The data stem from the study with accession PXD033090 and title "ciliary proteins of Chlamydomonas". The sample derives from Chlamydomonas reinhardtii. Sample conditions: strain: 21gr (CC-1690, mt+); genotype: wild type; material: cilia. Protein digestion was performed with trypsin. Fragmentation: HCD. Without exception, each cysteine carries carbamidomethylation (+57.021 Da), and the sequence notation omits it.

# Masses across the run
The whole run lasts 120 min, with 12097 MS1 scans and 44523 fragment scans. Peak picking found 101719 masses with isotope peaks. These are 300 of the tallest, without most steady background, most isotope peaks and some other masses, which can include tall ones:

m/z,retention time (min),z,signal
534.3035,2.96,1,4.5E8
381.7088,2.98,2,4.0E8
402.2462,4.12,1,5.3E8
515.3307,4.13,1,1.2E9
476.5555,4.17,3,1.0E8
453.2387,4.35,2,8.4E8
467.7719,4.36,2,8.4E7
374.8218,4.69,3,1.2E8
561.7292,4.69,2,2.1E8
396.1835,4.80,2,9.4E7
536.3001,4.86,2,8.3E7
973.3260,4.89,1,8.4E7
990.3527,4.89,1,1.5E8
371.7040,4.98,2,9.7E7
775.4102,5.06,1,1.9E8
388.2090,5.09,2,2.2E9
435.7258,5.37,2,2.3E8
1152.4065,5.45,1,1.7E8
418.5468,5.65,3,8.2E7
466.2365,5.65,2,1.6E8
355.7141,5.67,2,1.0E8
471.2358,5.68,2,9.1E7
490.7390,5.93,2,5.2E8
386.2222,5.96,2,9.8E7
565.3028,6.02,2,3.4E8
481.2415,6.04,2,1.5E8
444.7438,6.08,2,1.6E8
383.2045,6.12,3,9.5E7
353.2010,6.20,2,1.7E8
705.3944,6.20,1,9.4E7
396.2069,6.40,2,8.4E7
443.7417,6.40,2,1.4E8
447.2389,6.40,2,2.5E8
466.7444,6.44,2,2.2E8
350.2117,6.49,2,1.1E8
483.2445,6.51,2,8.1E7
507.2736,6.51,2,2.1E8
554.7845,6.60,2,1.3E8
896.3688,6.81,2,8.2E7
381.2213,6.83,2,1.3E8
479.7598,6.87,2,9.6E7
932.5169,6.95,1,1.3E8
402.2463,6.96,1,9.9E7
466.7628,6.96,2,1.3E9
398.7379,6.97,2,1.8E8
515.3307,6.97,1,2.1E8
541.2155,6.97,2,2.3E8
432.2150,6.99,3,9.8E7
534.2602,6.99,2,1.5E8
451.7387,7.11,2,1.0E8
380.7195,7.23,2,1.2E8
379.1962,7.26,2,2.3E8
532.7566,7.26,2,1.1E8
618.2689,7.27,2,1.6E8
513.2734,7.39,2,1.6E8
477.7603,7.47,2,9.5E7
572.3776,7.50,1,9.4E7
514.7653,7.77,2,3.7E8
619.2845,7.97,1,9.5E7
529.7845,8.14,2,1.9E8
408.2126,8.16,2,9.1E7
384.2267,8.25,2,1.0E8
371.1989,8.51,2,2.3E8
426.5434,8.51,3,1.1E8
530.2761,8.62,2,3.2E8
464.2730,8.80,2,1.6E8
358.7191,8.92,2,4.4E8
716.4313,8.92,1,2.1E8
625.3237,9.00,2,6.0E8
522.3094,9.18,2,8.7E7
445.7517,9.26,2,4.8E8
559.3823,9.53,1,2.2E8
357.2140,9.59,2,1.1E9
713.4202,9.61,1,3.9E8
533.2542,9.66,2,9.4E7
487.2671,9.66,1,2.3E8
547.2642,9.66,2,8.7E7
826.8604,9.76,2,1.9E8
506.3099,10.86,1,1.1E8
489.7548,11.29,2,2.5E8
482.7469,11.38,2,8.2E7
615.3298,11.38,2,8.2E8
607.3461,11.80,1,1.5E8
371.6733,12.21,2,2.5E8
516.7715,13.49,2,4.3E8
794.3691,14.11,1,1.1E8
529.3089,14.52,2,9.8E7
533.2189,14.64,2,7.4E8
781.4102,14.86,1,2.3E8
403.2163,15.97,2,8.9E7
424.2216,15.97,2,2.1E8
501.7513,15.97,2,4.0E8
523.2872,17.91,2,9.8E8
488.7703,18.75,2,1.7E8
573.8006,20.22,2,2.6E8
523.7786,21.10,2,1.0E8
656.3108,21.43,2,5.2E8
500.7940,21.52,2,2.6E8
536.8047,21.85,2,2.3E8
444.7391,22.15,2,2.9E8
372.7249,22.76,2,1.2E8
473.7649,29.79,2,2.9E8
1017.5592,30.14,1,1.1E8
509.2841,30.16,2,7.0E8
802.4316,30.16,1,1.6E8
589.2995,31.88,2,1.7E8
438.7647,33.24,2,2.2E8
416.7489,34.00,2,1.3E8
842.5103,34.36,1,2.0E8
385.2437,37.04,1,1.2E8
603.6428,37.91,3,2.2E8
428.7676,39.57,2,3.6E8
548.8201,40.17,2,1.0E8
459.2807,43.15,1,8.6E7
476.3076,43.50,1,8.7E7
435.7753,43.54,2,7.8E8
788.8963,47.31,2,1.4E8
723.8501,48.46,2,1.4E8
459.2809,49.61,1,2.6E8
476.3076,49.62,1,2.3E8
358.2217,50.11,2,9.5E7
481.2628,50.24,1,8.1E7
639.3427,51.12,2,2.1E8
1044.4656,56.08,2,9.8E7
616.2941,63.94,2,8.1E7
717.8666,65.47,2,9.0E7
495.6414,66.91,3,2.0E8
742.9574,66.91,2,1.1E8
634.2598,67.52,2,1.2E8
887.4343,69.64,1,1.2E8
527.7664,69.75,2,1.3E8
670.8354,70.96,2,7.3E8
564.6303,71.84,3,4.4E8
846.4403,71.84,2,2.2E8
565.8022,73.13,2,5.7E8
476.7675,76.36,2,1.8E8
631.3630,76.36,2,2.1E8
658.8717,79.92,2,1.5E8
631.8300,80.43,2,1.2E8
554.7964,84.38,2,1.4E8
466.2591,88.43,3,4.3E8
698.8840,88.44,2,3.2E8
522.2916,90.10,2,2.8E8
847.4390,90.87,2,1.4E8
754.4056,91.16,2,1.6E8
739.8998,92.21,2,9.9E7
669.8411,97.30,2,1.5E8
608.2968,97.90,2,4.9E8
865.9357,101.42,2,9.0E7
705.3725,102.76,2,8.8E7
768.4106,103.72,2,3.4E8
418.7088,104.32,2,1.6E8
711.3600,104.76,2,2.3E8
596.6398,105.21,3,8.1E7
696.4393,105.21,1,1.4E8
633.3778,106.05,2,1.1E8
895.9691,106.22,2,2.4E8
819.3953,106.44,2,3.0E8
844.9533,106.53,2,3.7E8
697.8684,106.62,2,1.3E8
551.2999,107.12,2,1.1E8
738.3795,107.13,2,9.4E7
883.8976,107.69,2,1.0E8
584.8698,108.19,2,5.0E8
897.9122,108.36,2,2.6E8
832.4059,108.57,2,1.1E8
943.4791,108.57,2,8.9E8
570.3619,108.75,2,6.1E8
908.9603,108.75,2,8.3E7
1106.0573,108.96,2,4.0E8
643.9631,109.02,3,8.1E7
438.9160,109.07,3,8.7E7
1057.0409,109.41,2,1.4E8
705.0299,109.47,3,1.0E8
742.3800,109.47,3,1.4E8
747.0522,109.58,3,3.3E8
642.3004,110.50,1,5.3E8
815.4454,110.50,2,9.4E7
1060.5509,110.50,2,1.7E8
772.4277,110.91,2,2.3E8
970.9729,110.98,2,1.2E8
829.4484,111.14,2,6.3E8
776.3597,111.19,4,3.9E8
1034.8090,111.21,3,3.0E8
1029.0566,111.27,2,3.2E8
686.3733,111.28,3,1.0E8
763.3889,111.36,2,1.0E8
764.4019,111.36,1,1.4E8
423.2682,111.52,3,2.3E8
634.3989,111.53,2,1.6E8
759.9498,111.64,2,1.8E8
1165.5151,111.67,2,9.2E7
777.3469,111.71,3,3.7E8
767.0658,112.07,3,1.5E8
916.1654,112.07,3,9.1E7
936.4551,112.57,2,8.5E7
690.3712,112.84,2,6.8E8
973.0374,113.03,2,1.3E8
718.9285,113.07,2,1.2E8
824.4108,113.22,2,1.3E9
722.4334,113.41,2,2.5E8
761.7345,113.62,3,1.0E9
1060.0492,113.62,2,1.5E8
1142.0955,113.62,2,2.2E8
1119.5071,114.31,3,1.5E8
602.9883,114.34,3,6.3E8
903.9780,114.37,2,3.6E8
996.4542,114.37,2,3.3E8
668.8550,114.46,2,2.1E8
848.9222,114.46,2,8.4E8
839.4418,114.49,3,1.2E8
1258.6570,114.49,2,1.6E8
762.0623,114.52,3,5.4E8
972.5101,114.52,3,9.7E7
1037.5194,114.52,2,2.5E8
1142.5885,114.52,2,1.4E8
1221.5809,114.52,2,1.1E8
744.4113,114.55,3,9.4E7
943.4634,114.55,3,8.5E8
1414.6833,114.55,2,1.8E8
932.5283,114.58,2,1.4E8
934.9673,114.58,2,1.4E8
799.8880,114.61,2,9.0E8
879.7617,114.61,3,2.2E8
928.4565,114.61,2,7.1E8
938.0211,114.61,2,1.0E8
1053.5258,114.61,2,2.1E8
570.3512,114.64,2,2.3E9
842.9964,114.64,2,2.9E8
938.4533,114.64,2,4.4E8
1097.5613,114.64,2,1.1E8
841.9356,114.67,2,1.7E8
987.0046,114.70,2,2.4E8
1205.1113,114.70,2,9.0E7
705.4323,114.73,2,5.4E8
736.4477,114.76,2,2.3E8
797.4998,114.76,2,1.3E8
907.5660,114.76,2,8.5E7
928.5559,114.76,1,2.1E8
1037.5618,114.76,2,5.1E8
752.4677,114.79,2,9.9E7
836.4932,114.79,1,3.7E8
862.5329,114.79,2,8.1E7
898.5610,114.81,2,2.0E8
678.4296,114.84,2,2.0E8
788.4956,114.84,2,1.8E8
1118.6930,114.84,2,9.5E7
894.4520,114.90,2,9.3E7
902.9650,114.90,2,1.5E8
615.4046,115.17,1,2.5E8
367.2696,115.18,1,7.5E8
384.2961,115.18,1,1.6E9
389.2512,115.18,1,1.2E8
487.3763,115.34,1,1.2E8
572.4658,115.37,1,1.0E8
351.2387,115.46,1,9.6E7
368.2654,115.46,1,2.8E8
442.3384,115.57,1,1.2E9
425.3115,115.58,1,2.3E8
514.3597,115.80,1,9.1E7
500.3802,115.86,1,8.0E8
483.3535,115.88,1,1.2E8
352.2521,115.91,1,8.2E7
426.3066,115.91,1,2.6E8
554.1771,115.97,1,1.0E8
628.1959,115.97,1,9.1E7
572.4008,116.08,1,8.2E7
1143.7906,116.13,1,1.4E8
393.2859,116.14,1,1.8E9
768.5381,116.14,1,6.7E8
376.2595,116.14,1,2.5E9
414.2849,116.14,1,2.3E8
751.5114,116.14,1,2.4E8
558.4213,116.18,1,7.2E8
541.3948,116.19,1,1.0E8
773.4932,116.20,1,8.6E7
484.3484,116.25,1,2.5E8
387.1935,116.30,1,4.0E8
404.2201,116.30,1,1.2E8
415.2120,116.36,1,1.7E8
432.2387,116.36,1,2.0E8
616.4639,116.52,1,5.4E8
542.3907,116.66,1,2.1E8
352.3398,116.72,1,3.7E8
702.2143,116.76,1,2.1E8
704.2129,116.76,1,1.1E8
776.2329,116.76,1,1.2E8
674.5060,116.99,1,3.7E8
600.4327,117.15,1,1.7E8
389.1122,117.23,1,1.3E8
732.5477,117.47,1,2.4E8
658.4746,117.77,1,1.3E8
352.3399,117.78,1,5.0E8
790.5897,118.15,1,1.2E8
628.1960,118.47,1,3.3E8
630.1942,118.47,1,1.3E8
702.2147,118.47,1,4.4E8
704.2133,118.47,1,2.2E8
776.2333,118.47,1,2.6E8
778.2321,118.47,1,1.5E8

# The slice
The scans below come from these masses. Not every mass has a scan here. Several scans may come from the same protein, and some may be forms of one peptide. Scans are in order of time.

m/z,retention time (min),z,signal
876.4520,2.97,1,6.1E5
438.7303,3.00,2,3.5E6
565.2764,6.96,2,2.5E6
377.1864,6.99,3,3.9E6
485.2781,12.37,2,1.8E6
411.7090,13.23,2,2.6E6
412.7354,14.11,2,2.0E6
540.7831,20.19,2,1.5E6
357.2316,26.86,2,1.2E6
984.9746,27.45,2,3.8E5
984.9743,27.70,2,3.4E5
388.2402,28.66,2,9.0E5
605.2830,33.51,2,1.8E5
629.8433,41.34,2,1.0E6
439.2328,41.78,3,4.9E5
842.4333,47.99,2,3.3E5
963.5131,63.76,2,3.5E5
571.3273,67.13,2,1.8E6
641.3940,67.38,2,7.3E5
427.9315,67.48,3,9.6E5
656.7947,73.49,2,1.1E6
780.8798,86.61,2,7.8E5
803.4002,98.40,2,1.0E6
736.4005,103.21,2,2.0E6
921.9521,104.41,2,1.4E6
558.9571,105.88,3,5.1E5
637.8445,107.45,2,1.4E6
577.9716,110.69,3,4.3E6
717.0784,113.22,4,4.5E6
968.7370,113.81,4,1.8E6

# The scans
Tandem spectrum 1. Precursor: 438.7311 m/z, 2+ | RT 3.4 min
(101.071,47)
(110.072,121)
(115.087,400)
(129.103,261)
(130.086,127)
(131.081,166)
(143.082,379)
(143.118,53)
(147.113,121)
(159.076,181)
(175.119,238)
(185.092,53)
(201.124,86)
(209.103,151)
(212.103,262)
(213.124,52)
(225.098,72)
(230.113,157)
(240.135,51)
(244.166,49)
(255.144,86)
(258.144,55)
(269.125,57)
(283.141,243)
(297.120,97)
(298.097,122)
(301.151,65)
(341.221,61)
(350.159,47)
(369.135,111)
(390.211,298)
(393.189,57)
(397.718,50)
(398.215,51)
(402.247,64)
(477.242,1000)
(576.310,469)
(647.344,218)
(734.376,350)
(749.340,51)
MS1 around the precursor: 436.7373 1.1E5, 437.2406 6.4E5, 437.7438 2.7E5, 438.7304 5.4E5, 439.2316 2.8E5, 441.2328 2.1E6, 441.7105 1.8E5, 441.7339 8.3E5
Candidate: AASAVSGASR
Confidence in the match: secure, 99%
From: Deleted in lung and esophageal cancer protein 1 Ig-like domain-containing protein (CHLRE_06g296850v5, A0A2K3DQM4)
Ions assigned:
- a2, 115.087
- internal AS-CO, 131.081
- b2, 143.082
- internal AS, 159.076
- y1, 175.119
- b3-H2O, 212.103
- b3, 230.113
- internal SAV-H2O, 240.135
- internal SAV, 258.144
- b4-H2O, 283.141
- b4, 301.151
- y4, 390.211
- y5, 477.242
- y6, 576.310
- y7, 647.344
- y8, 734.376

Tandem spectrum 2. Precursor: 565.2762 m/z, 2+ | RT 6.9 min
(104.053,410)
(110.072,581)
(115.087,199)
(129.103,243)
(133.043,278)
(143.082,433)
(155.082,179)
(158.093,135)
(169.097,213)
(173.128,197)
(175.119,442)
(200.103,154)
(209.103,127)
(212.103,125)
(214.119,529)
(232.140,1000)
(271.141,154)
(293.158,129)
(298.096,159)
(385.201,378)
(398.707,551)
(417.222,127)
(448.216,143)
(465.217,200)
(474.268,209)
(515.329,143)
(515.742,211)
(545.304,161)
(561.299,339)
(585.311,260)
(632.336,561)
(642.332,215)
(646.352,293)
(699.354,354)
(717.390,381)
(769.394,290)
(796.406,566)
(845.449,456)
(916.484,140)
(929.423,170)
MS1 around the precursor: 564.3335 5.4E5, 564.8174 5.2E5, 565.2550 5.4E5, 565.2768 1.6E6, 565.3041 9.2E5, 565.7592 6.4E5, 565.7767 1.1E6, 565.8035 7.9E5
Candidate: VTCHALTDGR
Confidence in the match: secure, 99%
From: Deleted in lung and esophageal cancer protein 1 Ig-like domain-containing protein (CHLRE_06g296850v5, A0A2K3DQM4)
Ions assigned:
- immonium H, 110.072
- immonium C(cam), 133.043
- y1-NH3, 158.093
- a2, 173.128
- y1, 175.119
- y2, 232.140
- y7^2+, 385.201
- y4, 448.216
- y8^2+, 465.217
- y9^2+, 515.742
- y5, 561.299
- y6, 632.336
- y7, 769.394
- y8, 929.423

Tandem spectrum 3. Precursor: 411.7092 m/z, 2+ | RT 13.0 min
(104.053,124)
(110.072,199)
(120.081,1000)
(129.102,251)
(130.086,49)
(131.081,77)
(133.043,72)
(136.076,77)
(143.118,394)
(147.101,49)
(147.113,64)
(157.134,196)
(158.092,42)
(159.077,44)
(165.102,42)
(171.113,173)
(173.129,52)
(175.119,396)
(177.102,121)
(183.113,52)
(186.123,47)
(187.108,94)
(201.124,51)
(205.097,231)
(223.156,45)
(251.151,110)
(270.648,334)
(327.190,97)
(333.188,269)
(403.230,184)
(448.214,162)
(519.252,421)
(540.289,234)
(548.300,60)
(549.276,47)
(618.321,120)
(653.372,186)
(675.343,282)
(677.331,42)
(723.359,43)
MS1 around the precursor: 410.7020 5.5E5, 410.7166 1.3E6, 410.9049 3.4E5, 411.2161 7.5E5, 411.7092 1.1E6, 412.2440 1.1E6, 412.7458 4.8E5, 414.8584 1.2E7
Candidate: FGVADASR
Confidence in the match: secure, 99%
From: Deleted in lung and esophageal cancer protein 1 Ig-like domain-containing protein (CHLRE_06g296850v5, A0A2K3DQM4)
Ions assigned:
- immonium F, 120.081
- internal AS-CO, 131.081
- internal VA-CO, 143.118
- y1-NH3, 158.092
- internal AS, 159.077
- internal VA, 171.113
- y1, 175.119
- a2, 177.102
- b2, 205.097
- y3, 333.188
- y4, 448.214
- y5, 519.252
- y6, 618.321
- y7, 675.343

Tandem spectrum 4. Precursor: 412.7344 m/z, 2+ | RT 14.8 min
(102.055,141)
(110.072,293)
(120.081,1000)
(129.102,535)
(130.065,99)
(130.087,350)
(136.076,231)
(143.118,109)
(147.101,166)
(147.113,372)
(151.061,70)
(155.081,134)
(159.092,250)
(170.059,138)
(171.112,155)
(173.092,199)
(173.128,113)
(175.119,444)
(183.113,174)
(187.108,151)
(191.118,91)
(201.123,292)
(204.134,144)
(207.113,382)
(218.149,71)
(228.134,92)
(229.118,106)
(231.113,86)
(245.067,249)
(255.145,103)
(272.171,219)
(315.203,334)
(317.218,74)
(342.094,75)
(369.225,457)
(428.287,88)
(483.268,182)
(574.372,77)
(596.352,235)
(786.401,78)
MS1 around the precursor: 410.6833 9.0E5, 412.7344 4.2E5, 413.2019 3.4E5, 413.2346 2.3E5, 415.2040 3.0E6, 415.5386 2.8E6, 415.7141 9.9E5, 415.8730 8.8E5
Candidate: EVLNPPR
Confidence in the match: secure, 99%
From: Deleted in lung and esophageal cancer protein 1 Ig-like domain-containing protein (CHLRE_06g296850v5, A0A2K3DQM4)
Ions assigned:
- a1, 102.055
- y1, 175.119
- a2, 201.123
- b2, 229.118
- y2-NH3, 255.145
- y2, 272.171
- y3, 369.225
- y4, 483.268
- y5, 596.352

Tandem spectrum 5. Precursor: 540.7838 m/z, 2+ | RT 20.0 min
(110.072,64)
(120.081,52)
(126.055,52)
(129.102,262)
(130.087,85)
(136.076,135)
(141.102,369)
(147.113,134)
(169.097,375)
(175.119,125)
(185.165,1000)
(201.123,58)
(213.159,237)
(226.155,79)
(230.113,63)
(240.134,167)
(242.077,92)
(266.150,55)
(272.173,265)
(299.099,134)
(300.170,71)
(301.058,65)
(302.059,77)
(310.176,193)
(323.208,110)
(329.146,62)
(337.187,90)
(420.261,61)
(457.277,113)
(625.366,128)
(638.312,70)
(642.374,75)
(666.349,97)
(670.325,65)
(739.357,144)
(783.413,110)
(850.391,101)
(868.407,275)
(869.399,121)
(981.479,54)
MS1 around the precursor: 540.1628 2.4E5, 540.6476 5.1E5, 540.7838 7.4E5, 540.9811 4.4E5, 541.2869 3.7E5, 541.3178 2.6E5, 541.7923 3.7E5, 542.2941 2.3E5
Candidate: VIETVNDYK
Confidence in the match: secure, 99%
From: Deleted in lung and esophageal cancer protein 1 Ig-like domain-containing protein (CHLRE_06g296850v5, A0A2K3DQM4)
Ions assigned:
- y1-H2O, 129.102
- y1-NH3, 130.087
- immonium Y, 136.076
- y1, 147.113
- a2, 185.165
- internal TV, 201.123
- b2, 213.159
- y2, 310.176
- internal VND, 329.146
- y5, 638.312
- y6, 739.357
- y7-H2O, 850.391
- y7, 868.407
- y8, 981.479

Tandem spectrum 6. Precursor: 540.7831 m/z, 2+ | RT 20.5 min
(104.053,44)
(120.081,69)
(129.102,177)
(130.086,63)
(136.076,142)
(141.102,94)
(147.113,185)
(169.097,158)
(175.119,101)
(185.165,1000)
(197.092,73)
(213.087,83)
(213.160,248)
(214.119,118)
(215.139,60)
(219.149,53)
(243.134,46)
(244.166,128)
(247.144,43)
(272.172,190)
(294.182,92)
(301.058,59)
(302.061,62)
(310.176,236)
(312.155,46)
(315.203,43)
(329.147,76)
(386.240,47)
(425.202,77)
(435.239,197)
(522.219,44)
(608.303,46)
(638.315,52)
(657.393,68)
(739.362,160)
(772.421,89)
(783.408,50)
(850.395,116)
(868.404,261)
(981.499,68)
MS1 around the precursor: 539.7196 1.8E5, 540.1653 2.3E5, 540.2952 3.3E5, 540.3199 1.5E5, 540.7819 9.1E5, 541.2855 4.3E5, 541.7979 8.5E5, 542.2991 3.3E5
The same precursor as scan 5. The peaks in common include scan 5's b2, y1, y2, y5, y6 and y7.
Candidate: VIETVNDYK
Confidence in the match: secure, 99%
From: Deleted in lung and esophageal cancer protein 1 Ig-like domain-containing protein (CHLRE_06g296850v5, A0A2K3DQM4)
Ions assigned:
- y1-H2O, 129.102
- y1-NH3, 130.086
- immonium Y, 136.076
- y1, 147.113
- a2, 185.165
- b2, 213.160
- internal VN, 214.119
- internal IE-CO, 215.139
- internal IE, 243.134
- y2, 310.176
- internal VND, 329.147
- y3, 425.202
- y4-NH3, 522.219
- y5, 638.315
- y6, 739.362
- y7-H2O, 850.395
- y7, 868.404

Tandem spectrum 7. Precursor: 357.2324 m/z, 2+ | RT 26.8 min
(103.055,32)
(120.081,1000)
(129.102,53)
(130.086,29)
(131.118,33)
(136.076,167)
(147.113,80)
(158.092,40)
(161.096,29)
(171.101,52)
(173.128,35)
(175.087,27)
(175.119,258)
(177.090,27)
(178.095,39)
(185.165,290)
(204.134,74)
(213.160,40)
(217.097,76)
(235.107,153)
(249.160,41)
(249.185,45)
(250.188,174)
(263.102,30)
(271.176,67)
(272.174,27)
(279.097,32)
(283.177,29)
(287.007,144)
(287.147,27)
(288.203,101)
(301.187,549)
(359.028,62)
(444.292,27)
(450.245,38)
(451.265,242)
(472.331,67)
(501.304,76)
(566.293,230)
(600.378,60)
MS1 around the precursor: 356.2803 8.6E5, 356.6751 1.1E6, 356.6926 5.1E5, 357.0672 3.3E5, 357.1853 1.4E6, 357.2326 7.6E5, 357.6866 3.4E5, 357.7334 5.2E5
Candidate: LVSLPGK
Confidence in the match: secure, 99%
From: Deleted in lung and esophageal cancer protein 1 Ig-like domain-containing protein (CHLRE_06g296850v5, A0A2K3DQM4)
Ions assigned:
- y1-H2O, 129.102
- y1-NH3, 130.086
- y1, 147.113
- a2, 185.165
- y2, 204.134
- b2, 213.160
- y3-H2O, 283.177
- y3, 301.187
- y5, 501.304

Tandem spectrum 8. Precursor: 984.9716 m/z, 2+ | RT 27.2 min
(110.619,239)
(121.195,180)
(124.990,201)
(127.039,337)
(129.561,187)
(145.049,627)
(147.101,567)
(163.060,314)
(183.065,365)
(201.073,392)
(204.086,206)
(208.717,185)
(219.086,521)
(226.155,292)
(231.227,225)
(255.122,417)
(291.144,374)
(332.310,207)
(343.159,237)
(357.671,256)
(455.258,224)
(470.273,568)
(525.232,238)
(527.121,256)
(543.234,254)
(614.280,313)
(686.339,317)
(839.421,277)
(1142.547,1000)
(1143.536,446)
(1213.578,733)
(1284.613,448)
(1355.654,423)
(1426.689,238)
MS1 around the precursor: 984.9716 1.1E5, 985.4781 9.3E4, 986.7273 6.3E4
Candidate: EEAAAAAAAAGGGGSASAQPTPR
Confidence in the match: probable, 90%
From: Deleted in lung and esophageal cancer protein 1 Ig-like domain-containing protein (CHLRE_06g296850v5, A0A2K3DQM4)
Ions assigned:
- internal EAAA, 343.159
- y4, 470.273
- b6-H2O, 525.232
- b6, 543.234
- b7, 614.280
- y13, 1142.547
- y14, 1213.578
- y15, 1284.613
- y16, 1355.654
- y17, 1426.689

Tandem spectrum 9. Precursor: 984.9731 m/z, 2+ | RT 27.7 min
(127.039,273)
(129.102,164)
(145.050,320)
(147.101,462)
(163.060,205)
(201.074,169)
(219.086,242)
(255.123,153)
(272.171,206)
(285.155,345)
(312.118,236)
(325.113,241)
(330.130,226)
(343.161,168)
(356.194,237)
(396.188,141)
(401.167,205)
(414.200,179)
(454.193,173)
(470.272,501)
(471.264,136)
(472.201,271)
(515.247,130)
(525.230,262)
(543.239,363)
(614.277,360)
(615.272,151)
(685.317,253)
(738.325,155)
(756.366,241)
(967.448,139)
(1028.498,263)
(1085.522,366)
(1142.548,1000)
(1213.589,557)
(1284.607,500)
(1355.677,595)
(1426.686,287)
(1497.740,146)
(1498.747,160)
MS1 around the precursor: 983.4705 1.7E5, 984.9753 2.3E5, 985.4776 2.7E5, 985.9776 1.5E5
Same precursor as scan 8. Shared peaks include scan 8's b6, b7, y4, y13, y14, y15, y16 and y17.
Candidate: EEAAAAAAAAGGGGSASAQPTPR
Confidence in the match: secure, 99%
From: Deleted in lung and esophageal cancer protein 1 Ig-like domain-containing protein (CHLRE_06g296850v5, A0A2K3DQM4)
Ions assigned:
- y2, 272.171
- internal AAAA, 285.155
- b3-H2O, 312.118
- b3, 330.130
- internal EAAA, 343.161
- y3-NH3, 356.194
- b4, 401.167
- b5-H2O, 454.193
- y4, 470.272
- b5, 472.201
- a6, 515.247
- b6-H2O, 525.230
- b6, 543.239
- b7, 614.277
- b8, 685.317
- b9, 756.366
- y11, 1028.498
- y12, 1085.522
- y13, 1142.548
- y14, 1213.589
- y15, 1284.607
- y16, 1355.677
- y17, 1426.686
- y18, 1497.740
- y18 iso1, 1498.747

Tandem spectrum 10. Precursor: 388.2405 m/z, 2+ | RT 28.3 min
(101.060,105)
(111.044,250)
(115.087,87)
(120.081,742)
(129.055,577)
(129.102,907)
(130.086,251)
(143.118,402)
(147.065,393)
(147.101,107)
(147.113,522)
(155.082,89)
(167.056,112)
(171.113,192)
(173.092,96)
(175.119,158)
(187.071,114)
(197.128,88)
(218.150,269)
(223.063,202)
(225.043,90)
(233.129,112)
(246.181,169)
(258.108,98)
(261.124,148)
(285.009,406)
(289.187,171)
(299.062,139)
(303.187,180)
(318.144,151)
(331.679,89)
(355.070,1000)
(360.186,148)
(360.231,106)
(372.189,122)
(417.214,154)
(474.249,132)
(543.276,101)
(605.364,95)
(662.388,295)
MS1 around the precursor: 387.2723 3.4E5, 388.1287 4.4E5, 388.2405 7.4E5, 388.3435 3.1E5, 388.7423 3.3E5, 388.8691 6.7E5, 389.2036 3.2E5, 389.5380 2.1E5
Candidate: IGPYVVK
Confidence in the match: probable, 95%
From: Deleted in lung and esophageal cancer protein 1 Ig-like domain-containing protein (CHLRE_06g296850v5, A0A2K3DQM4)
Ions assigned:
- y1-H2O, 129.102
- y1-NH3, 130.086
- a2, 143.118
- y1, 147.113
- b2, 171.113
- y2, 246.181
- y5^2+, 303.187
- internal GPY, 318.144
- internal GPYV, 417.214
- y5, 605.364
- y6, 662.388

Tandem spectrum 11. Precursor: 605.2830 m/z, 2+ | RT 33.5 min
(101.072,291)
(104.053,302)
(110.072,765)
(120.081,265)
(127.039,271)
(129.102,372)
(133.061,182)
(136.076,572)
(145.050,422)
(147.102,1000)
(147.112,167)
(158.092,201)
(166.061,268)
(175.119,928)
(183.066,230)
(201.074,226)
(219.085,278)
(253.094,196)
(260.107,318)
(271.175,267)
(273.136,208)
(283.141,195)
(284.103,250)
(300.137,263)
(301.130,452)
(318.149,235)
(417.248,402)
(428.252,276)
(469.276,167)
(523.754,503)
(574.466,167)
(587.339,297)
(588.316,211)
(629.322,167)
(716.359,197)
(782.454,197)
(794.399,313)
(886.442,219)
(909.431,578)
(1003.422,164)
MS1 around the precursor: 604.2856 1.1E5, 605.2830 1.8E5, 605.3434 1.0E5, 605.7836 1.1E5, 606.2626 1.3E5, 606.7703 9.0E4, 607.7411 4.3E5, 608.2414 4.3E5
Candidate: YHDYVDLER
Confidence in the match: secure, 99%
From: Deleted in lung and esophageal cancer protein 1 Ig-like domain-containing protein (CHLRE_06g296850v5, A0A2K3DQM4)
Ions assigned:
- immonium H, 110.072
- immonium Y, 136.076
- y1-NH3, 158.092
- y1, 175.119
- a2, 273.136
- b2, 301.130
- y3, 417.248
- y8^2+, 523.754
- y6, 794.399
- y7, 909.431

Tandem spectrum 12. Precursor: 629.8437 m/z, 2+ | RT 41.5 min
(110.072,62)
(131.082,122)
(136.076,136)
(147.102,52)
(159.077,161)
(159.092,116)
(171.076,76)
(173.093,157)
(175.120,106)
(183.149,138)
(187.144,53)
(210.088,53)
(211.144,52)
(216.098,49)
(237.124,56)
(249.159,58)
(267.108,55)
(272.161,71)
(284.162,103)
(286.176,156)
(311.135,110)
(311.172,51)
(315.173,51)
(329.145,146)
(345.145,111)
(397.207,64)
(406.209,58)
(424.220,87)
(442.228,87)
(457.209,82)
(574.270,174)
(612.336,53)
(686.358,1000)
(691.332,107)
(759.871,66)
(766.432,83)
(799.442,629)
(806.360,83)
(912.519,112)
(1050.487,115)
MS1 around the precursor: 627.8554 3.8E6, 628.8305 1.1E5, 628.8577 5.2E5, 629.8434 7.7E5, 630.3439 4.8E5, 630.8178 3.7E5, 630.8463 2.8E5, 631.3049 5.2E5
Candidate: GTSTLLGPAAASGR
Confidence in the match: probable, 90%
From: Deleted in lung and esophageal cancer protein 1 Ig-like domain-containing protein (CHLRE_06g296850v5, A0A2K3DQM4)
Ions assigned:
- a2, 131.082
- b2, 159.077
- y1, 175.120
- internal ASG, 216.098
- internal PAAA, 311.172
- y7^2+, 315.173
- b4-H2O, 329.145
- b5-H2O, 442.228
- b7-H2O, 612.336
- y8, 686.358
- y9, 799.442
- y10, 912.519

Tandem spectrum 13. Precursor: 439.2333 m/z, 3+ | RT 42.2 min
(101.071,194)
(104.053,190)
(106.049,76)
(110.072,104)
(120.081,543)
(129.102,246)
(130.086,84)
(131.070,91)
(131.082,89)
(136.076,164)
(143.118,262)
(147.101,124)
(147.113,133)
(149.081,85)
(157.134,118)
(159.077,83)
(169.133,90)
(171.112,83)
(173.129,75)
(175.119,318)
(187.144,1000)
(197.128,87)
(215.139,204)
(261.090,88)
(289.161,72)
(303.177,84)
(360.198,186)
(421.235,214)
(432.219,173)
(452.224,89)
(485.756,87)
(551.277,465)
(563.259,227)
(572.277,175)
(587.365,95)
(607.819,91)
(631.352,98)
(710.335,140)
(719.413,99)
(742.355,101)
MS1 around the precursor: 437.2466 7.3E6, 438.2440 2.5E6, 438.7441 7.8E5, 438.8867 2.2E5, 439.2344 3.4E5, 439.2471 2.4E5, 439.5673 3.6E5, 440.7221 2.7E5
Candidate: TLMELRPDANR
Confidence in the match: secure, 99%
From: Deleted in lung and esophageal cancer protein 1 Ig-like domain-containing protein (CHLRE_06g296850v5, A0A2K3DQM4)
Ions assigned:
- immonium M, 104.053
- y1, 175.119
- a2, 187.144
- b2-H2O, 197.128
- b2, 215.139
- internal ME, 261.090
- y2, 289.161
- y3, 360.198
- b7^2+, 421.235
- y8^2+, 485.756
- y9^2+, 551.277
- y5, 572.277
- y10^2+, 607.819

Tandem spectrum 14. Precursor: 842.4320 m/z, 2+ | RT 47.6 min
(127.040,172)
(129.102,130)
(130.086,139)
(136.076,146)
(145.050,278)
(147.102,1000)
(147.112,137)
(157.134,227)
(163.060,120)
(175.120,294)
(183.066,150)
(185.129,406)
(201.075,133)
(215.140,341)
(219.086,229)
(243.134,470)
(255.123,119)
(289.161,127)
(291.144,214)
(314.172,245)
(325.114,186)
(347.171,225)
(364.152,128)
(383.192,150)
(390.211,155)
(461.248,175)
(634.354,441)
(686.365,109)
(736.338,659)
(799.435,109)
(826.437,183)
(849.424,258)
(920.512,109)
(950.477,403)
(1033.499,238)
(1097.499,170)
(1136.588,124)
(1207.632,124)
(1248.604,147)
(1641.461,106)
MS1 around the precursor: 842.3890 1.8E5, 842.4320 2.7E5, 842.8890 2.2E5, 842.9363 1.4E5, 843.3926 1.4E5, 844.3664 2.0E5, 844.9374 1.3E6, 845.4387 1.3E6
Candidate: IAEYADTSAKPNYLK
Confidence in the match: secure, 99%
From: Deleted in lung and esophageal cancer protein 1 Ig-like domain-containing protein (CHLRE_06g296850v5, A0A2K3DQM4)
Ions assigned:
- y1-H2O, 129.102
- y1-NH3, 130.086
- immonium Y, 136.076
- y1, 147.112
- a2, 157.134
- b2, 185.129
- b3, 314.172
- internal AEY, 364.152
- y5, 634.354
- y8, 920.512
- b10-NH3, 1033.499
- y10, 1136.588
- y11, 1207.632
Further peaks fit a co-eluting peptide: LEESQM[Oxidation]TLGSMATNR [z=2] - y1 175.120, b2 243.134, y2 289.161, y3 390.211, y4 461.248, y7 736.338, y8 849.424, y10 1097.499

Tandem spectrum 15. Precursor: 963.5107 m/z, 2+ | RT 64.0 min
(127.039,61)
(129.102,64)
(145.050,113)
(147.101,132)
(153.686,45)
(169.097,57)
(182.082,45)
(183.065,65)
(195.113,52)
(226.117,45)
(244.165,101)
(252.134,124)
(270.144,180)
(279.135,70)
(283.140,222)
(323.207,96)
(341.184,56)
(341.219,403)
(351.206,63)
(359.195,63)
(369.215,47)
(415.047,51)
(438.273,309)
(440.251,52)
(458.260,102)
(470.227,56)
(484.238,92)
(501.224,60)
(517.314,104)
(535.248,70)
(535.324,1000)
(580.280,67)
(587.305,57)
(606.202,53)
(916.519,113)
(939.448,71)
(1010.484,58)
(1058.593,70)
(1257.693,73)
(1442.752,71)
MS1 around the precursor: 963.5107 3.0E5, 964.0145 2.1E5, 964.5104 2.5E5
Candidate: PATVDGGAAGAAAPAGGVPPPPK
Confidence in the match: secure, 99%
From: Deleted in lung and esophageal cancer protein 1 Ig-like domain-containing protein (CHLRE_06g296850v5, A0A2K3DQM4)
Ions assigned:
- y1-H2O, 129.102
- b2, 169.097
- internal PP, 195.113
- internal PAG, 226.117
- y2, 244.165
- b3-H2O, 252.134
- b3, 270.144
- internal PAGG, 283.140
- y3-H2O, 323.207
- y3, 341.219
- b4-H2O, 351.206
- b4, 369.215
- y4, 438.273
- b5, 484.238
- y5, 535.324
- b7-H2O, 580.280
- y10, 916.519
- b12, 939.448
- b13, 1010.484
- y12, 1058.593
- y15, 1257.693
- y18, 1442.752

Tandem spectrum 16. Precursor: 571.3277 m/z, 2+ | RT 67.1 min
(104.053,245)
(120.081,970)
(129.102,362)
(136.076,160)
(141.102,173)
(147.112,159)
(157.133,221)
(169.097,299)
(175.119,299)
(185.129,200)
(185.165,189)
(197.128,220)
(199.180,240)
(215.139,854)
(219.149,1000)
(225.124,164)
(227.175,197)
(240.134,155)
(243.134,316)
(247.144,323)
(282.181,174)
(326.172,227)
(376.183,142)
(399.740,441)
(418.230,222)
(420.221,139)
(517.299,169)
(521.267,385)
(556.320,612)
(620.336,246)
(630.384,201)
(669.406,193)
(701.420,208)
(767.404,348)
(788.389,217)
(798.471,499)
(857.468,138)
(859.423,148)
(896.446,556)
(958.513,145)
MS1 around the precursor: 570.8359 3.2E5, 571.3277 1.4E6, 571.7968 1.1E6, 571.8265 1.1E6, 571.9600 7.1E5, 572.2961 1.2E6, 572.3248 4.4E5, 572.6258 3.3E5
Candidate: ELTPALVAAEK
Confidence in the match: secure, 99%
From: Deleted in lung and esophageal cancer protein 1 Ig-like domain-containing protein (CHLRE_06g296850v5, A0A2K3DQM4)
Ions assigned:
- y1-H2O, 129.102
- y1, 147.112
- a2, 215.139
- b2-H2O, 225.124
- b2, 243.134
- internal PAL, 282.181
- b3-H2O, 326.172
- y8^2+, 399.740
- y4, 418.230
- y5, 517.299
- y6, 630.384
- y7, 701.420
- y8, 798.471

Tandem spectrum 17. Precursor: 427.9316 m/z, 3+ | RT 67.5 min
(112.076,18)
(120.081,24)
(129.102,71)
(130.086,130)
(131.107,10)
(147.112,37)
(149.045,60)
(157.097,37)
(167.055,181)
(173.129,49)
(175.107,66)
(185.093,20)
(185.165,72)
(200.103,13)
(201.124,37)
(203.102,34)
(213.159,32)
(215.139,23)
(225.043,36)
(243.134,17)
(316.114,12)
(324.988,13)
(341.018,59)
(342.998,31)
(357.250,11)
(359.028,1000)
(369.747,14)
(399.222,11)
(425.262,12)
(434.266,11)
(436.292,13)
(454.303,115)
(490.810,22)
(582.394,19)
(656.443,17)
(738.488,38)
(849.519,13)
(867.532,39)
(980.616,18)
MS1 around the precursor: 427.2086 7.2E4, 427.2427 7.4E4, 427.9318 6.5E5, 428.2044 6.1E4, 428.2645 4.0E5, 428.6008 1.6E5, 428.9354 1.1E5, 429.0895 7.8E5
Candidate: TTVLEGVKPPIK
Confidence in the match: secure, 99%
From: Deleted in lung and esophageal cancer protein 1 Ig-like domain-containing protein (CHLRE_06g296850v5, A0A2K3DQM4)
Ions assigned:
- y1-H2O, 129.102
- y1-NH3, 130.086
- y1, 147.112
- a2, 175.107
- b2-H2O, 185.093
- b2, 203.102
- y3, 357.250
- y7^2+, 369.747
- internal VLEG, 399.222
- y8-H2O^2+, 425.262
- y8^2+, 434.266
- y4-H2O, 436.292
- y4, 454.303
- y9^2+, 490.810
- y5, 582.394
- y7, 738.488
- y8-H2O, 849.519
- y8, 867.532
- y9, 980.616

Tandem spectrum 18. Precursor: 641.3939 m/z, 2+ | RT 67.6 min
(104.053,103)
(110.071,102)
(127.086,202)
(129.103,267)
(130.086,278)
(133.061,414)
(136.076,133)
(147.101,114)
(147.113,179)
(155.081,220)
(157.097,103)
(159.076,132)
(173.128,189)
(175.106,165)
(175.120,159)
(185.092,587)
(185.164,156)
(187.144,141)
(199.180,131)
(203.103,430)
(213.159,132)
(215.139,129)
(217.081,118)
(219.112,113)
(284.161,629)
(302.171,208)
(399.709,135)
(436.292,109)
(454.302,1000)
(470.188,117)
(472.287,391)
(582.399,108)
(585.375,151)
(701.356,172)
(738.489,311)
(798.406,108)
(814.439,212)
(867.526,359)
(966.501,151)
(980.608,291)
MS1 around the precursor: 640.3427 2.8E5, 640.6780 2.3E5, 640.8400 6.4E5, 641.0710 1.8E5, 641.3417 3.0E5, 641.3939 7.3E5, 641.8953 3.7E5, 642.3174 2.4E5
Same neutral mass as scan 17, in a different charge state and at about the same time. Recurring here: that scan's b2, y1, y4, y5, y7, y8 and y9.
Candidate: TTVLEGVKPPIK
Confidence in the match: secure, 99%
From: Deleted in lung and esophageal cancer protein 1 Ig-like domain-containing protein (CHLRE_06g296850v5, A0A2K3DQM4)
Ions assigned:
- y1-H2O, 129.103
- y1-NH3, 130.086
- y1, 147.113
- internal GV, 157.097
- a2, 175.106
- b2-H2O, 185.092
- internal VL-CO, 185.164
- b2, 203.103
- internal VL, 213.159
- b3-H2O, 284.161
- b3, 302.171
- y4-H2O, 436.292
- y4, 454.302
- y5, 582.399
- y7, 738.489
- y8, 867.526
- y9, 980.608

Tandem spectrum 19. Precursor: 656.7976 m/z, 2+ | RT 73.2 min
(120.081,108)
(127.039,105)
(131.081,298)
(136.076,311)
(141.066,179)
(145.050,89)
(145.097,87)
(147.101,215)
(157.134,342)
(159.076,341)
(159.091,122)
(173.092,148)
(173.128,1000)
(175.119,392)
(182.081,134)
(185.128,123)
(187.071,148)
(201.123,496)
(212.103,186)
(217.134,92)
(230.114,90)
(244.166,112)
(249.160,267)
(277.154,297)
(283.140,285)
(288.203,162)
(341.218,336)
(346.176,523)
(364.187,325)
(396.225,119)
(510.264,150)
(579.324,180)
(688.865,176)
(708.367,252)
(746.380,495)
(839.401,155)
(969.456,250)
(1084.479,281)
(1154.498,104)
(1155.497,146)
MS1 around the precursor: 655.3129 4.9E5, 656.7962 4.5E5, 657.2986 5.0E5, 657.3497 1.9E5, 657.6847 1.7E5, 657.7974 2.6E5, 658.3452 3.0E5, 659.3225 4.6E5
Candidate: ASADEMEQYLR
Confidence in the match: secure, 99%
From: Deleted in lung and esophageal cancer protein 1 Ig-like domain-containing protein (CHLRE_06g296850v5, A0A2K3DQM4)
Ions assigned:
- a2, 131.081
- immonium Y, 136.076
- b2-H2O, 141.066
- b2, 159.076
- y1, 175.119
- b3-H2O, 212.103
- b3, 230.114
- y2, 288.203
- y5-NH3^2+, 346.176
- y4, 579.324
- y5, 708.367
- y6, 839.401

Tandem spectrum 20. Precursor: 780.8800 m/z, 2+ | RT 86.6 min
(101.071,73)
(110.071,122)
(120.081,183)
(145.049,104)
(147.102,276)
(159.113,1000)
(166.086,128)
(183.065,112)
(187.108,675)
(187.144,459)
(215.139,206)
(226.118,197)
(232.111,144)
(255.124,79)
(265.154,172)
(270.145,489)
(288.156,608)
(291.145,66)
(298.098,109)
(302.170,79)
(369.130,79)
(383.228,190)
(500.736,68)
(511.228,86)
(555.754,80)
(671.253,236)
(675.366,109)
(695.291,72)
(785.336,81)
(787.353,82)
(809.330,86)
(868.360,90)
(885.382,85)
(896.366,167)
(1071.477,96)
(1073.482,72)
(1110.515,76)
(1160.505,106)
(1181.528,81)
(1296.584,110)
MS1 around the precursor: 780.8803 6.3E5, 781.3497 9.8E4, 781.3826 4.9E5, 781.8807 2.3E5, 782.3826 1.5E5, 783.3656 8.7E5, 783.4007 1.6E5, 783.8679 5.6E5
Candidate: SVTLSNTAHCPQVF
Confidence in the match: secure, 99%
From: Deleted in lung and esophageal cancer protein 1 Ig-like domain-containing protein (CHLRE_06g296850v5, A0A2K3DQM4)
Ions assigned:
- immonium Q, 101.071
- immonium H, 110.071
- immonium F, 120.081
- a2, 159.113
- y1, 166.086
- b2, 187.108
- internal TL-CO, 187.144
- internal TL, 215.139
- internal PQ, 226.118
- y2, 265.154
- b3-H2O, 270.145
- b3, 288.156
- internal HC, 298.098
- internal TLS, 302.170
- internal AHC, 369.130
- b4-H2O, 383.228
- y6, 787.353
- b10, 1071.477
- y9, 1073.482
- y10, 1160.505
- b12, 1296.584

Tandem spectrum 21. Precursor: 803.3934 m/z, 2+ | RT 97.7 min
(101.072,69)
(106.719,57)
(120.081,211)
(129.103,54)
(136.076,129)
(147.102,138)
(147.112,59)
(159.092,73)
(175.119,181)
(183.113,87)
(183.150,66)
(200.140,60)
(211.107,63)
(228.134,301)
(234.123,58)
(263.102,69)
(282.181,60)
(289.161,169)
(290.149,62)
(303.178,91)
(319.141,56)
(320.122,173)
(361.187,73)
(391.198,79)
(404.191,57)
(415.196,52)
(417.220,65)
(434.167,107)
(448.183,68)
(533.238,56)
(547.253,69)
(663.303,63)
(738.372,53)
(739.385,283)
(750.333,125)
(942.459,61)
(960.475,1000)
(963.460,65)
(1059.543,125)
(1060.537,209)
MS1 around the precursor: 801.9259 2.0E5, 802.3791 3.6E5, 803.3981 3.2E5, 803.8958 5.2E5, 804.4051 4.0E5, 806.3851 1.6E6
Candidate: INFGDVPLSGSSEQR
Confidence in the match: probable, 90%
From: Deleted in lung and esophageal cancer protein 1 Ig-like domain-containing protein (CHLRE_06g296850v5, A0A2K3DQM4)
Ions assigned:
- immonium Q, 101.072
- immonium F, 120.081
- y1, 175.119
- a2, 200.140
- b2-NH3, 211.107
- b2, 228.134
- y2, 303.178
- internal NFG, 319.141
- internal FGD, 320.122
- b4-NH3, 415.196
- internal NFGD, 434.167
- b5, 547.253
- y6, 663.303
- y7, 750.333
- y9-H2O, 942.459
- y9, 960.475
- y10, 1059.543

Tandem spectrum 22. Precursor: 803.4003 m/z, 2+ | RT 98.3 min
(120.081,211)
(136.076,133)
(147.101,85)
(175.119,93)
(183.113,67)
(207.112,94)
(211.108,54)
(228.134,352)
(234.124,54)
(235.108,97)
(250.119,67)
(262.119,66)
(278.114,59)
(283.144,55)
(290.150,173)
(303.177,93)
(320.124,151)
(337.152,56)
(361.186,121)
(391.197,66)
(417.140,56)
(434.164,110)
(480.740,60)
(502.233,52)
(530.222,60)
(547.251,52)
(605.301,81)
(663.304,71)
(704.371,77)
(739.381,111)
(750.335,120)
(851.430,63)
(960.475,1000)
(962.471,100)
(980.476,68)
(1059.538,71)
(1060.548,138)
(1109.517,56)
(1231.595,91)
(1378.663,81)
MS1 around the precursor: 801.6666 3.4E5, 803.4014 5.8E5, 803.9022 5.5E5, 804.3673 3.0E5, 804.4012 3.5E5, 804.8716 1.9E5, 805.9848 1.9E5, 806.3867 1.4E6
Same precursor as scan 21. Recurring here: scan 21's b2, b5, y1, y2, y6, y7, y9 and y10.
Candidate: INFGDVPLSGSSEQR
Confidence in the match: secure, 99%
From: Deleted in lung and esophageal cancer protein 1 Ig-like domain-containing protein (CHLRE_06g296850v5, A0A2K3DQM4)
Ions assigned:
- immonium F, 120.081
- y1, 175.119
- b2-NH3, 211.108
- b2, 228.134
- internal NF-CO, 234.124
- internal NF, 262.119
- y2, 303.177
- internal FGD, 320.124
- internal NFGD, 434.164
- y9^2+, 480.740
- y4-NH3, 502.233
- b5-NH3, 530.222
- b5, 547.251
- y6, 663.304
- y7, 750.335
- y9, 960.475
- y10, 1059.538
- y12, 1231.595
- y13, 1378.663

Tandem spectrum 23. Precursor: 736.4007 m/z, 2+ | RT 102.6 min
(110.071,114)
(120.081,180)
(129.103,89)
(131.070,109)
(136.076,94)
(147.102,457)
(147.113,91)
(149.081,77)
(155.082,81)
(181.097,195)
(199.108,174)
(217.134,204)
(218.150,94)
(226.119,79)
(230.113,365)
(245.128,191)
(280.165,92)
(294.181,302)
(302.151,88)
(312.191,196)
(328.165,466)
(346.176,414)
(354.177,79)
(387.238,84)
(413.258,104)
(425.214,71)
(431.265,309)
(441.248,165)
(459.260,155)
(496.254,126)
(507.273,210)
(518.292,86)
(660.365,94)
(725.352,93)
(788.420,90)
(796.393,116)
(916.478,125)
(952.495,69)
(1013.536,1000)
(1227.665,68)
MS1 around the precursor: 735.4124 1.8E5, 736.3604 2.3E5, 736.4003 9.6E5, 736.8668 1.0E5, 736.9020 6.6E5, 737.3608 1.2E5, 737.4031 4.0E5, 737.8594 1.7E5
Candidate: FPTLPGAGAAASAAAAK
Confidence in the match: secure, 99%
From: Deleted in lung and esophageal cancer protein 1 Ig-like domain-containing protein (CHLRE_06g296850v5, A0A2K3DQM4)
Ions assigned:
- immonium F, 120.081
- y1-H2O, 129.103
- y1, 147.113
- internal PG, 155.082
- internal PT-H2O, 181.097
- internal PT, 199.108
- a2, 217.134
- y2, 218.150
- internal PGA, 226.119
- internal AAS, 230.113
- b2, 245.128
- internal PTL-H2O, 294.181
- internal PTL, 312.191
- b3-H2O, 328.165
- b3, 346.176
- internal PGAGA, 354.177
- internal PGAGAA, 425.214
- y5, 431.265
- b4-H2O, 441.248
- b4, 459.260
- y13^2+, 507.273
- y6, 518.292
- y8, 660.365
- y10, 788.420
- y12, 916.478
- y13, 1013.536
- y15, 1227.665

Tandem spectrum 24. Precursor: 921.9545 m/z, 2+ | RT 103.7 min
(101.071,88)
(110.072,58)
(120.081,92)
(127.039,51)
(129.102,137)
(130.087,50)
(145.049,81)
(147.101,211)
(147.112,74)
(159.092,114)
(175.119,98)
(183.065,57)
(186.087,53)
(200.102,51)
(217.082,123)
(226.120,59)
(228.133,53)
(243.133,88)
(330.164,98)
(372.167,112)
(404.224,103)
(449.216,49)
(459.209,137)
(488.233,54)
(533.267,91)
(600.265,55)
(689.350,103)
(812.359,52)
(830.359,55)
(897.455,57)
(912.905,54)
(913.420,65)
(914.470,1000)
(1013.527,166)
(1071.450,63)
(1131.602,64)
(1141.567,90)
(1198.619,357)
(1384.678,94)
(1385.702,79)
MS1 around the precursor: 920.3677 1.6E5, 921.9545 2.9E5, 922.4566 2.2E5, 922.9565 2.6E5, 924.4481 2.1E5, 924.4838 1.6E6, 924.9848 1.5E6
Candidate: TDLEWGQVPQGVEQTR
Confidence in the match: secure, 99%
From: Deleted in lung and esophageal cancer protein 1 Ig-like domain-containing protein (CHLRE_06g296850v5, A0A2K3DQM4)
Ions assigned:
- immonium Q, 101.071
- immonium W, 159.092
- y1, 175.119
- internal GQ, 186.087
- b2, 217.082
- internal PQ, 226.120
- internal QV, 228.133
- internal LE, 243.133
- b3, 330.164
- internal WGQ, 372.167
- y3, 404.224
- y8-NH3^2+, 449.216
- b4, 459.209
- y4, 533.267
- y6, 689.350
- b7-H2O, 812.359
- b7, 830.359
- y8-NH3, 897.455
- y8, 914.470
- y9, 1013.527
- y11, 1198.619
- y12, 1384.678

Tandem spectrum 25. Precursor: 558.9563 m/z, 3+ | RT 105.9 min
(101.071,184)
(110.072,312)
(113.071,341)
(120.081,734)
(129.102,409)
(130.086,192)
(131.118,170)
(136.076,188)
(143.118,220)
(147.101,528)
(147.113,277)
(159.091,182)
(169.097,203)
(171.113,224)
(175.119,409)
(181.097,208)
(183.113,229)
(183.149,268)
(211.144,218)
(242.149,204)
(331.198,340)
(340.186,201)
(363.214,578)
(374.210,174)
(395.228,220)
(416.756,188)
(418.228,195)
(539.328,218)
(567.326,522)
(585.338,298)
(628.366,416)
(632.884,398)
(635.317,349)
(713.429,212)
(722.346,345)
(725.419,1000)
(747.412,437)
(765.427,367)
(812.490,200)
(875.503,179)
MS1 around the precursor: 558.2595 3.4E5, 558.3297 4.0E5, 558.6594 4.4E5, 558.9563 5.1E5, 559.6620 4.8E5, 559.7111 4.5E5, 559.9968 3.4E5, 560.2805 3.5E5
Candidate: ATVDNPAIAVSPSEFR isolated at M+1
Confidence in the match: uncertain, 60%
Competing matches: none of these (uncertain, 40%)
From: Deleted in lung and esophageal cancer protein 1 Ig-like domain-containing protein (CHLRE_06g296850v5, A0A2K3DQM4), if the peptide is right
Ions assigned:
- immonium F, 120.081
- y1, 175.119
- y5, 635.317
- y6, 722.346

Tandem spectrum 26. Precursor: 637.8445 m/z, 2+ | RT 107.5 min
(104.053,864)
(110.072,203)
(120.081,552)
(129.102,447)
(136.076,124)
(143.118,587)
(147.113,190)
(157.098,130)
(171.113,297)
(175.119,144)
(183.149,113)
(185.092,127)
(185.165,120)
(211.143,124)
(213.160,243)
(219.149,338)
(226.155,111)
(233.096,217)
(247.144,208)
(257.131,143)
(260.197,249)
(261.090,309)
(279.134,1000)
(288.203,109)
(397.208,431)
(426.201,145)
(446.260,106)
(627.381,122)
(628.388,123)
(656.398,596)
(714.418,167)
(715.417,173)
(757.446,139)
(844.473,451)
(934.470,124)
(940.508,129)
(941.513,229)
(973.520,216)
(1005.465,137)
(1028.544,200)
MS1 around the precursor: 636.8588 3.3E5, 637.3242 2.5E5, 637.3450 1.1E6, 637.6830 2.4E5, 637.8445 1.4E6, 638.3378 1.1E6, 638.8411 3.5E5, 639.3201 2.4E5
Candidate: VFSPESPLELR isolated at M+1
Confidence in the match: probable, 90%
From: Deleted in lung and esophageal cancer protein 1 Ig-like domain-containing protein (CHLRE_06g296850v5, A0A2K3DQM4)
Ions assigned:
- immonium F, 120.081
- y1, 175.119
- a2, 219.149
- b2, 247.144
- y2, 288.203
- y5, 627.381
- y5 iso1, 628.388
- y6, 714.418
- y6 iso1, 715.417
- y8, 940.508
- y8 iso1, 941.513

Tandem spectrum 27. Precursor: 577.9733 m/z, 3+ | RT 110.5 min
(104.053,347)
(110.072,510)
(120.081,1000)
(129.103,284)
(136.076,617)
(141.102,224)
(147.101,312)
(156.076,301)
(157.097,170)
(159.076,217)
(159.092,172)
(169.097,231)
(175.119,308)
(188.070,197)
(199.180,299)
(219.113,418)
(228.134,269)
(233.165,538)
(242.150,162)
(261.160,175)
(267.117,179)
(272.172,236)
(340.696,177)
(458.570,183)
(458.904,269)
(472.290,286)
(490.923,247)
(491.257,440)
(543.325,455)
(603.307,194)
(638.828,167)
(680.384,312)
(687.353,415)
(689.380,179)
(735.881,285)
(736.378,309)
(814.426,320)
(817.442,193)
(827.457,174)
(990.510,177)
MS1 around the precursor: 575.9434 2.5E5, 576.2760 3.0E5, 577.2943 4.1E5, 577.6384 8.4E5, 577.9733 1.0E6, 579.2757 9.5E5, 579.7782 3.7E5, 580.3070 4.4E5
Candidate: IFPPASQYFHASLPR isolated at M+1
Confidence in the match: secure, 99%
From: Deleted in lung and esophageal cancer protein 1 Ig-like domain-containing protein (CHLRE_06g296850v5, A0A2K3DQM4)
Ions assigned:
- immonium H, 110.072
- immonium F, 120.081
- immonium Y, 136.076
- internal PA-CO, 141.102
- internal AS, 159.076
- internal PA, 169.097
- y1, 175.119
- y4-NH3^2+, 228.134
- a2, 233.165
- b2, 261.160
- y2, 272.172
- y6^2+, 340.696
- y12^3+, 458.570
- y12^3+ iso1, 458.904
- y4, 472.290
- y13^3+, 490.923
- y13^3+ iso1, 491.257
- y5, 543.325
- y10^2+, 603.307
- y11^2+, 638.828
- y6, 680.384
- y12^2+, 687.353
- y13^2+, 735.881
- y13^2+ iso1, 736.378
- y7, 827.457
- y8, 990.510

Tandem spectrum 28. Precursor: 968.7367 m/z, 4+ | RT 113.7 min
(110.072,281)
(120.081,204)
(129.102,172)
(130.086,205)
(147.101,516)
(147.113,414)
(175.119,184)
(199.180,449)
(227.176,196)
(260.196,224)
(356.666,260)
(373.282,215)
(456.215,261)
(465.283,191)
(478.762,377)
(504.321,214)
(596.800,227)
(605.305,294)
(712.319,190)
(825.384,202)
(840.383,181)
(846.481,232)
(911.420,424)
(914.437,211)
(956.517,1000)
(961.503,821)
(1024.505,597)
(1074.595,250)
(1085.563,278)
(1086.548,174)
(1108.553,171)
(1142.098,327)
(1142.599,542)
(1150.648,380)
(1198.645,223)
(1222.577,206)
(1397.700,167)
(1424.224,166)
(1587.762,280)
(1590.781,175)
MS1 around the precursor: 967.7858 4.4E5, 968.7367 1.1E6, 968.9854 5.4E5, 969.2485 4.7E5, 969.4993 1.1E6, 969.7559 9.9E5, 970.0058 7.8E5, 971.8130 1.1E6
Candidate: HTDSSLAQALPPPDTTHVTFEPSSGVLEPNQELTVR isolated at M+1
Confidence in the match: uncertain, 60%
Competing matches: none of these (uncertain, 40%)
From: Deleted in lung and esophageal cancer protein 1 Ig-like domain-containing protein (CHLRE_06g296850v5, A0A2K3DQM4), if the peptide is right
Ions assigned:
- immonium H, 110.072
- immonium F, 120.081
- y1, 175.119
- b7^2+, 356.666
- b9^2+, 456.215
- y8^2+, 478.762
- b7, 712.319
- b8, 840.383
- b9, 911.420
- y8, 956.517
- b10, 1024.505
- y9, 1085.563
- y10, 1198.645
- y26^2+, 1424.224

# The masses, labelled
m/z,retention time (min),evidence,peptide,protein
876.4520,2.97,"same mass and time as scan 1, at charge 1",AASAVSGASR,Deleted in lung and esophageal cancer protein 1 Ig-like domain-containing protein (A0A2K3DQM4)
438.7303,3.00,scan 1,AASAVSGASR,Deleted in lung and esophageal cancer protein 1 Ig-like domain-containing protein (A0A2K3DQM4)
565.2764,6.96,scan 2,VTCHALTDGR,Deleted in lung and esophageal cancer protein 1 Ig-like domain-containing protein (A0A2K3DQM4)
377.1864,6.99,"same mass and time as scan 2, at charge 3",VTCHALTDGR,Deleted in lung and esophageal cancer protein 1 Ig-like domain-containing protein (A0A2K3DQM4)
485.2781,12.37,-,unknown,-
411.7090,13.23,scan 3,FGVADASR,Deleted in lung and esophageal cancer protein 1 Ig-like domain-containing protein (A0A2K3DQM4)
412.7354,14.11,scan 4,EVLNPPR,Deleted in lung and esophageal cancer protein 1 Ig-like domain-containing protein (A0A2K3DQM4)
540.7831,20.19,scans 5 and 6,VIETVNDYK,Deleted in lung and esophageal cancer protein 1 Ig-like domain-containing protein (A0A2K3DQM4)
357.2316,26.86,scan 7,LVSLPGK,Deleted in lung and esophageal cancer protein 1 Ig-like domain-containing protein (A0A2K3DQM4)
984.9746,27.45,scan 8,EEAAAAAAAAGGGGSASAQPTPR,Deleted in lung and esophageal cancer protein 1 Ig-like domain-containing protein (A0A2K3DQM4)
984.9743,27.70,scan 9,EEAAAAAAAAGGGGSASAQPTPR,Deleted in lung and esophageal cancer protein 1 Ig-like domain-containing protein (A0A2K3DQM4)
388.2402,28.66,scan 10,IGPYVVK,Deleted in lung and esophageal cancer protein 1 Ig-like domain-containing protein (A0A2K3DQM4)
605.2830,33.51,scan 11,YHDYVDLER,Deleted in lung and esophageal cancer protein 1 Ig-like domain-containing protein (A0A2K3DQM4)
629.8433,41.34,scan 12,GTSTLLGPAAASGR,Deleted in lung and esophageal cancer protein 1 Ig-like domain-containing protein (A0A2K3DQM4)
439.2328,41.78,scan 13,TLMELRPDANR,Deleted in lung and esophageal cancer protein 1 Ig-like domain-containing protein (A0A2K3DQM4)
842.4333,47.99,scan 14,IAEYADTSAKPNYLK,Deleted in lung and esophageal cancer protein 1 Ig-like domain-containing protein (A0A2K3DQM4)
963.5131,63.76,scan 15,PATVDGGAAGAAAPAGGVPPPPK,Deleted in lung and esophageal cancer protein 1 Ig-like domain-containing protein (A0A2K3DQM4)
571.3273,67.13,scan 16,ELTPALVAAEK,Deleted in lung and esophageal cancer protein 1 Ig-like domain-containing protein (A0A2K3DQM4)
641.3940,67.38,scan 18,TTVLEGVKPPIK,Deleted in lung and esophageal cancer protein 1 Ig-like domain-containing protein (A0A2K3DQM4)
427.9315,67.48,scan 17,TTVLEGVKPPIK,Deleted in lung and esophageal cancer protein 1 Ig-like domain-containing protein (A0A2K3DQM4)
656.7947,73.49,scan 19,ASADEMEQYLR,Deleted in lung and esophageal cancer protein 1 Ig-like domain-containing protein (A0A2K3DQM4)
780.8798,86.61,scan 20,SVTLSNTAHCPQVF,Deleted in lung and esophageal cancer protein 1 Ig-like domain-containing protein (A0A2K3DQM4)
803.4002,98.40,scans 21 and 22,INFGDVPLSGSSEQR,Deleted in lung and esophageal cancer protein 1 Ig-like domain-containing protein (A0A2K3DQM4)
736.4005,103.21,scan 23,FPTLPGAGAAASAAAAK,Deleted in lung and esophageal cancer protein 1 Ig-like domain-containing protein (A0A2K3DQM4)
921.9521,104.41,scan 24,TDLEWGQVPQGVEQTR,Deleted in lung and esophageal cancer protein 1 Ig-like domain-containing protein (A0A2K3DQM4)
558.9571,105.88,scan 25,ATVDNPAIAVSPSEFR isolated at M+1 (uncertain),"Deleted in lung and esophageal cancer protein 1 Ig-like domain-containing protein (A0A2K3DQM4), if the peptide is right"
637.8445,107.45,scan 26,VFSPESPLELR isolated at M+1,Deleted in lung and esophageal cancer protein 1 Ig-like domain-containing protein (A0A2K3DQM4)
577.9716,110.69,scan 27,IFPPASQYFHASLPR isolated at M+1,Deleted in lung and esophageal cancer protein 1 Ig-like domain-containing protein (A0A2K3DQM4)
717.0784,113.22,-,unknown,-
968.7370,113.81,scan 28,HTDSSLAQALPPPDTTHVTFEPSSGVLEPNQELTVR isolated at M+1 (uncertain),"Deleted in lung and esophageal cancer protein 1 Ig-like domain-containing protein (A0A2K3DQM4), if the peptide is right"

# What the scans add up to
- Scans 1, 2, 3, 4, 5, 6, 7, 8, 9, 10, 11, 12, 13, 14, 15, 16, 17, 18, 19, 20, 21, 22, 23, 24, 26 and 27: 22 peptides of Deleted in lung and esophageal cancer protein 1 Ig-like domain-containing protein (CHLRE_06g296850v5, A0A2K3DQM4). These scans cover residues 64-74, 140-161, 253-263, 269-280, 327-341, 796-802, 900-914, 932-942, 1073-1082, 1433-1440, 1615-1630, 1651-1659, 1763-1773, 1846-1859, 1885-1898, 1946-1954, 2027-2043, 2047-2069, 2087-2119 and 2141-2147 of its 2215 residues. Scans 25 and 28 may belong here too.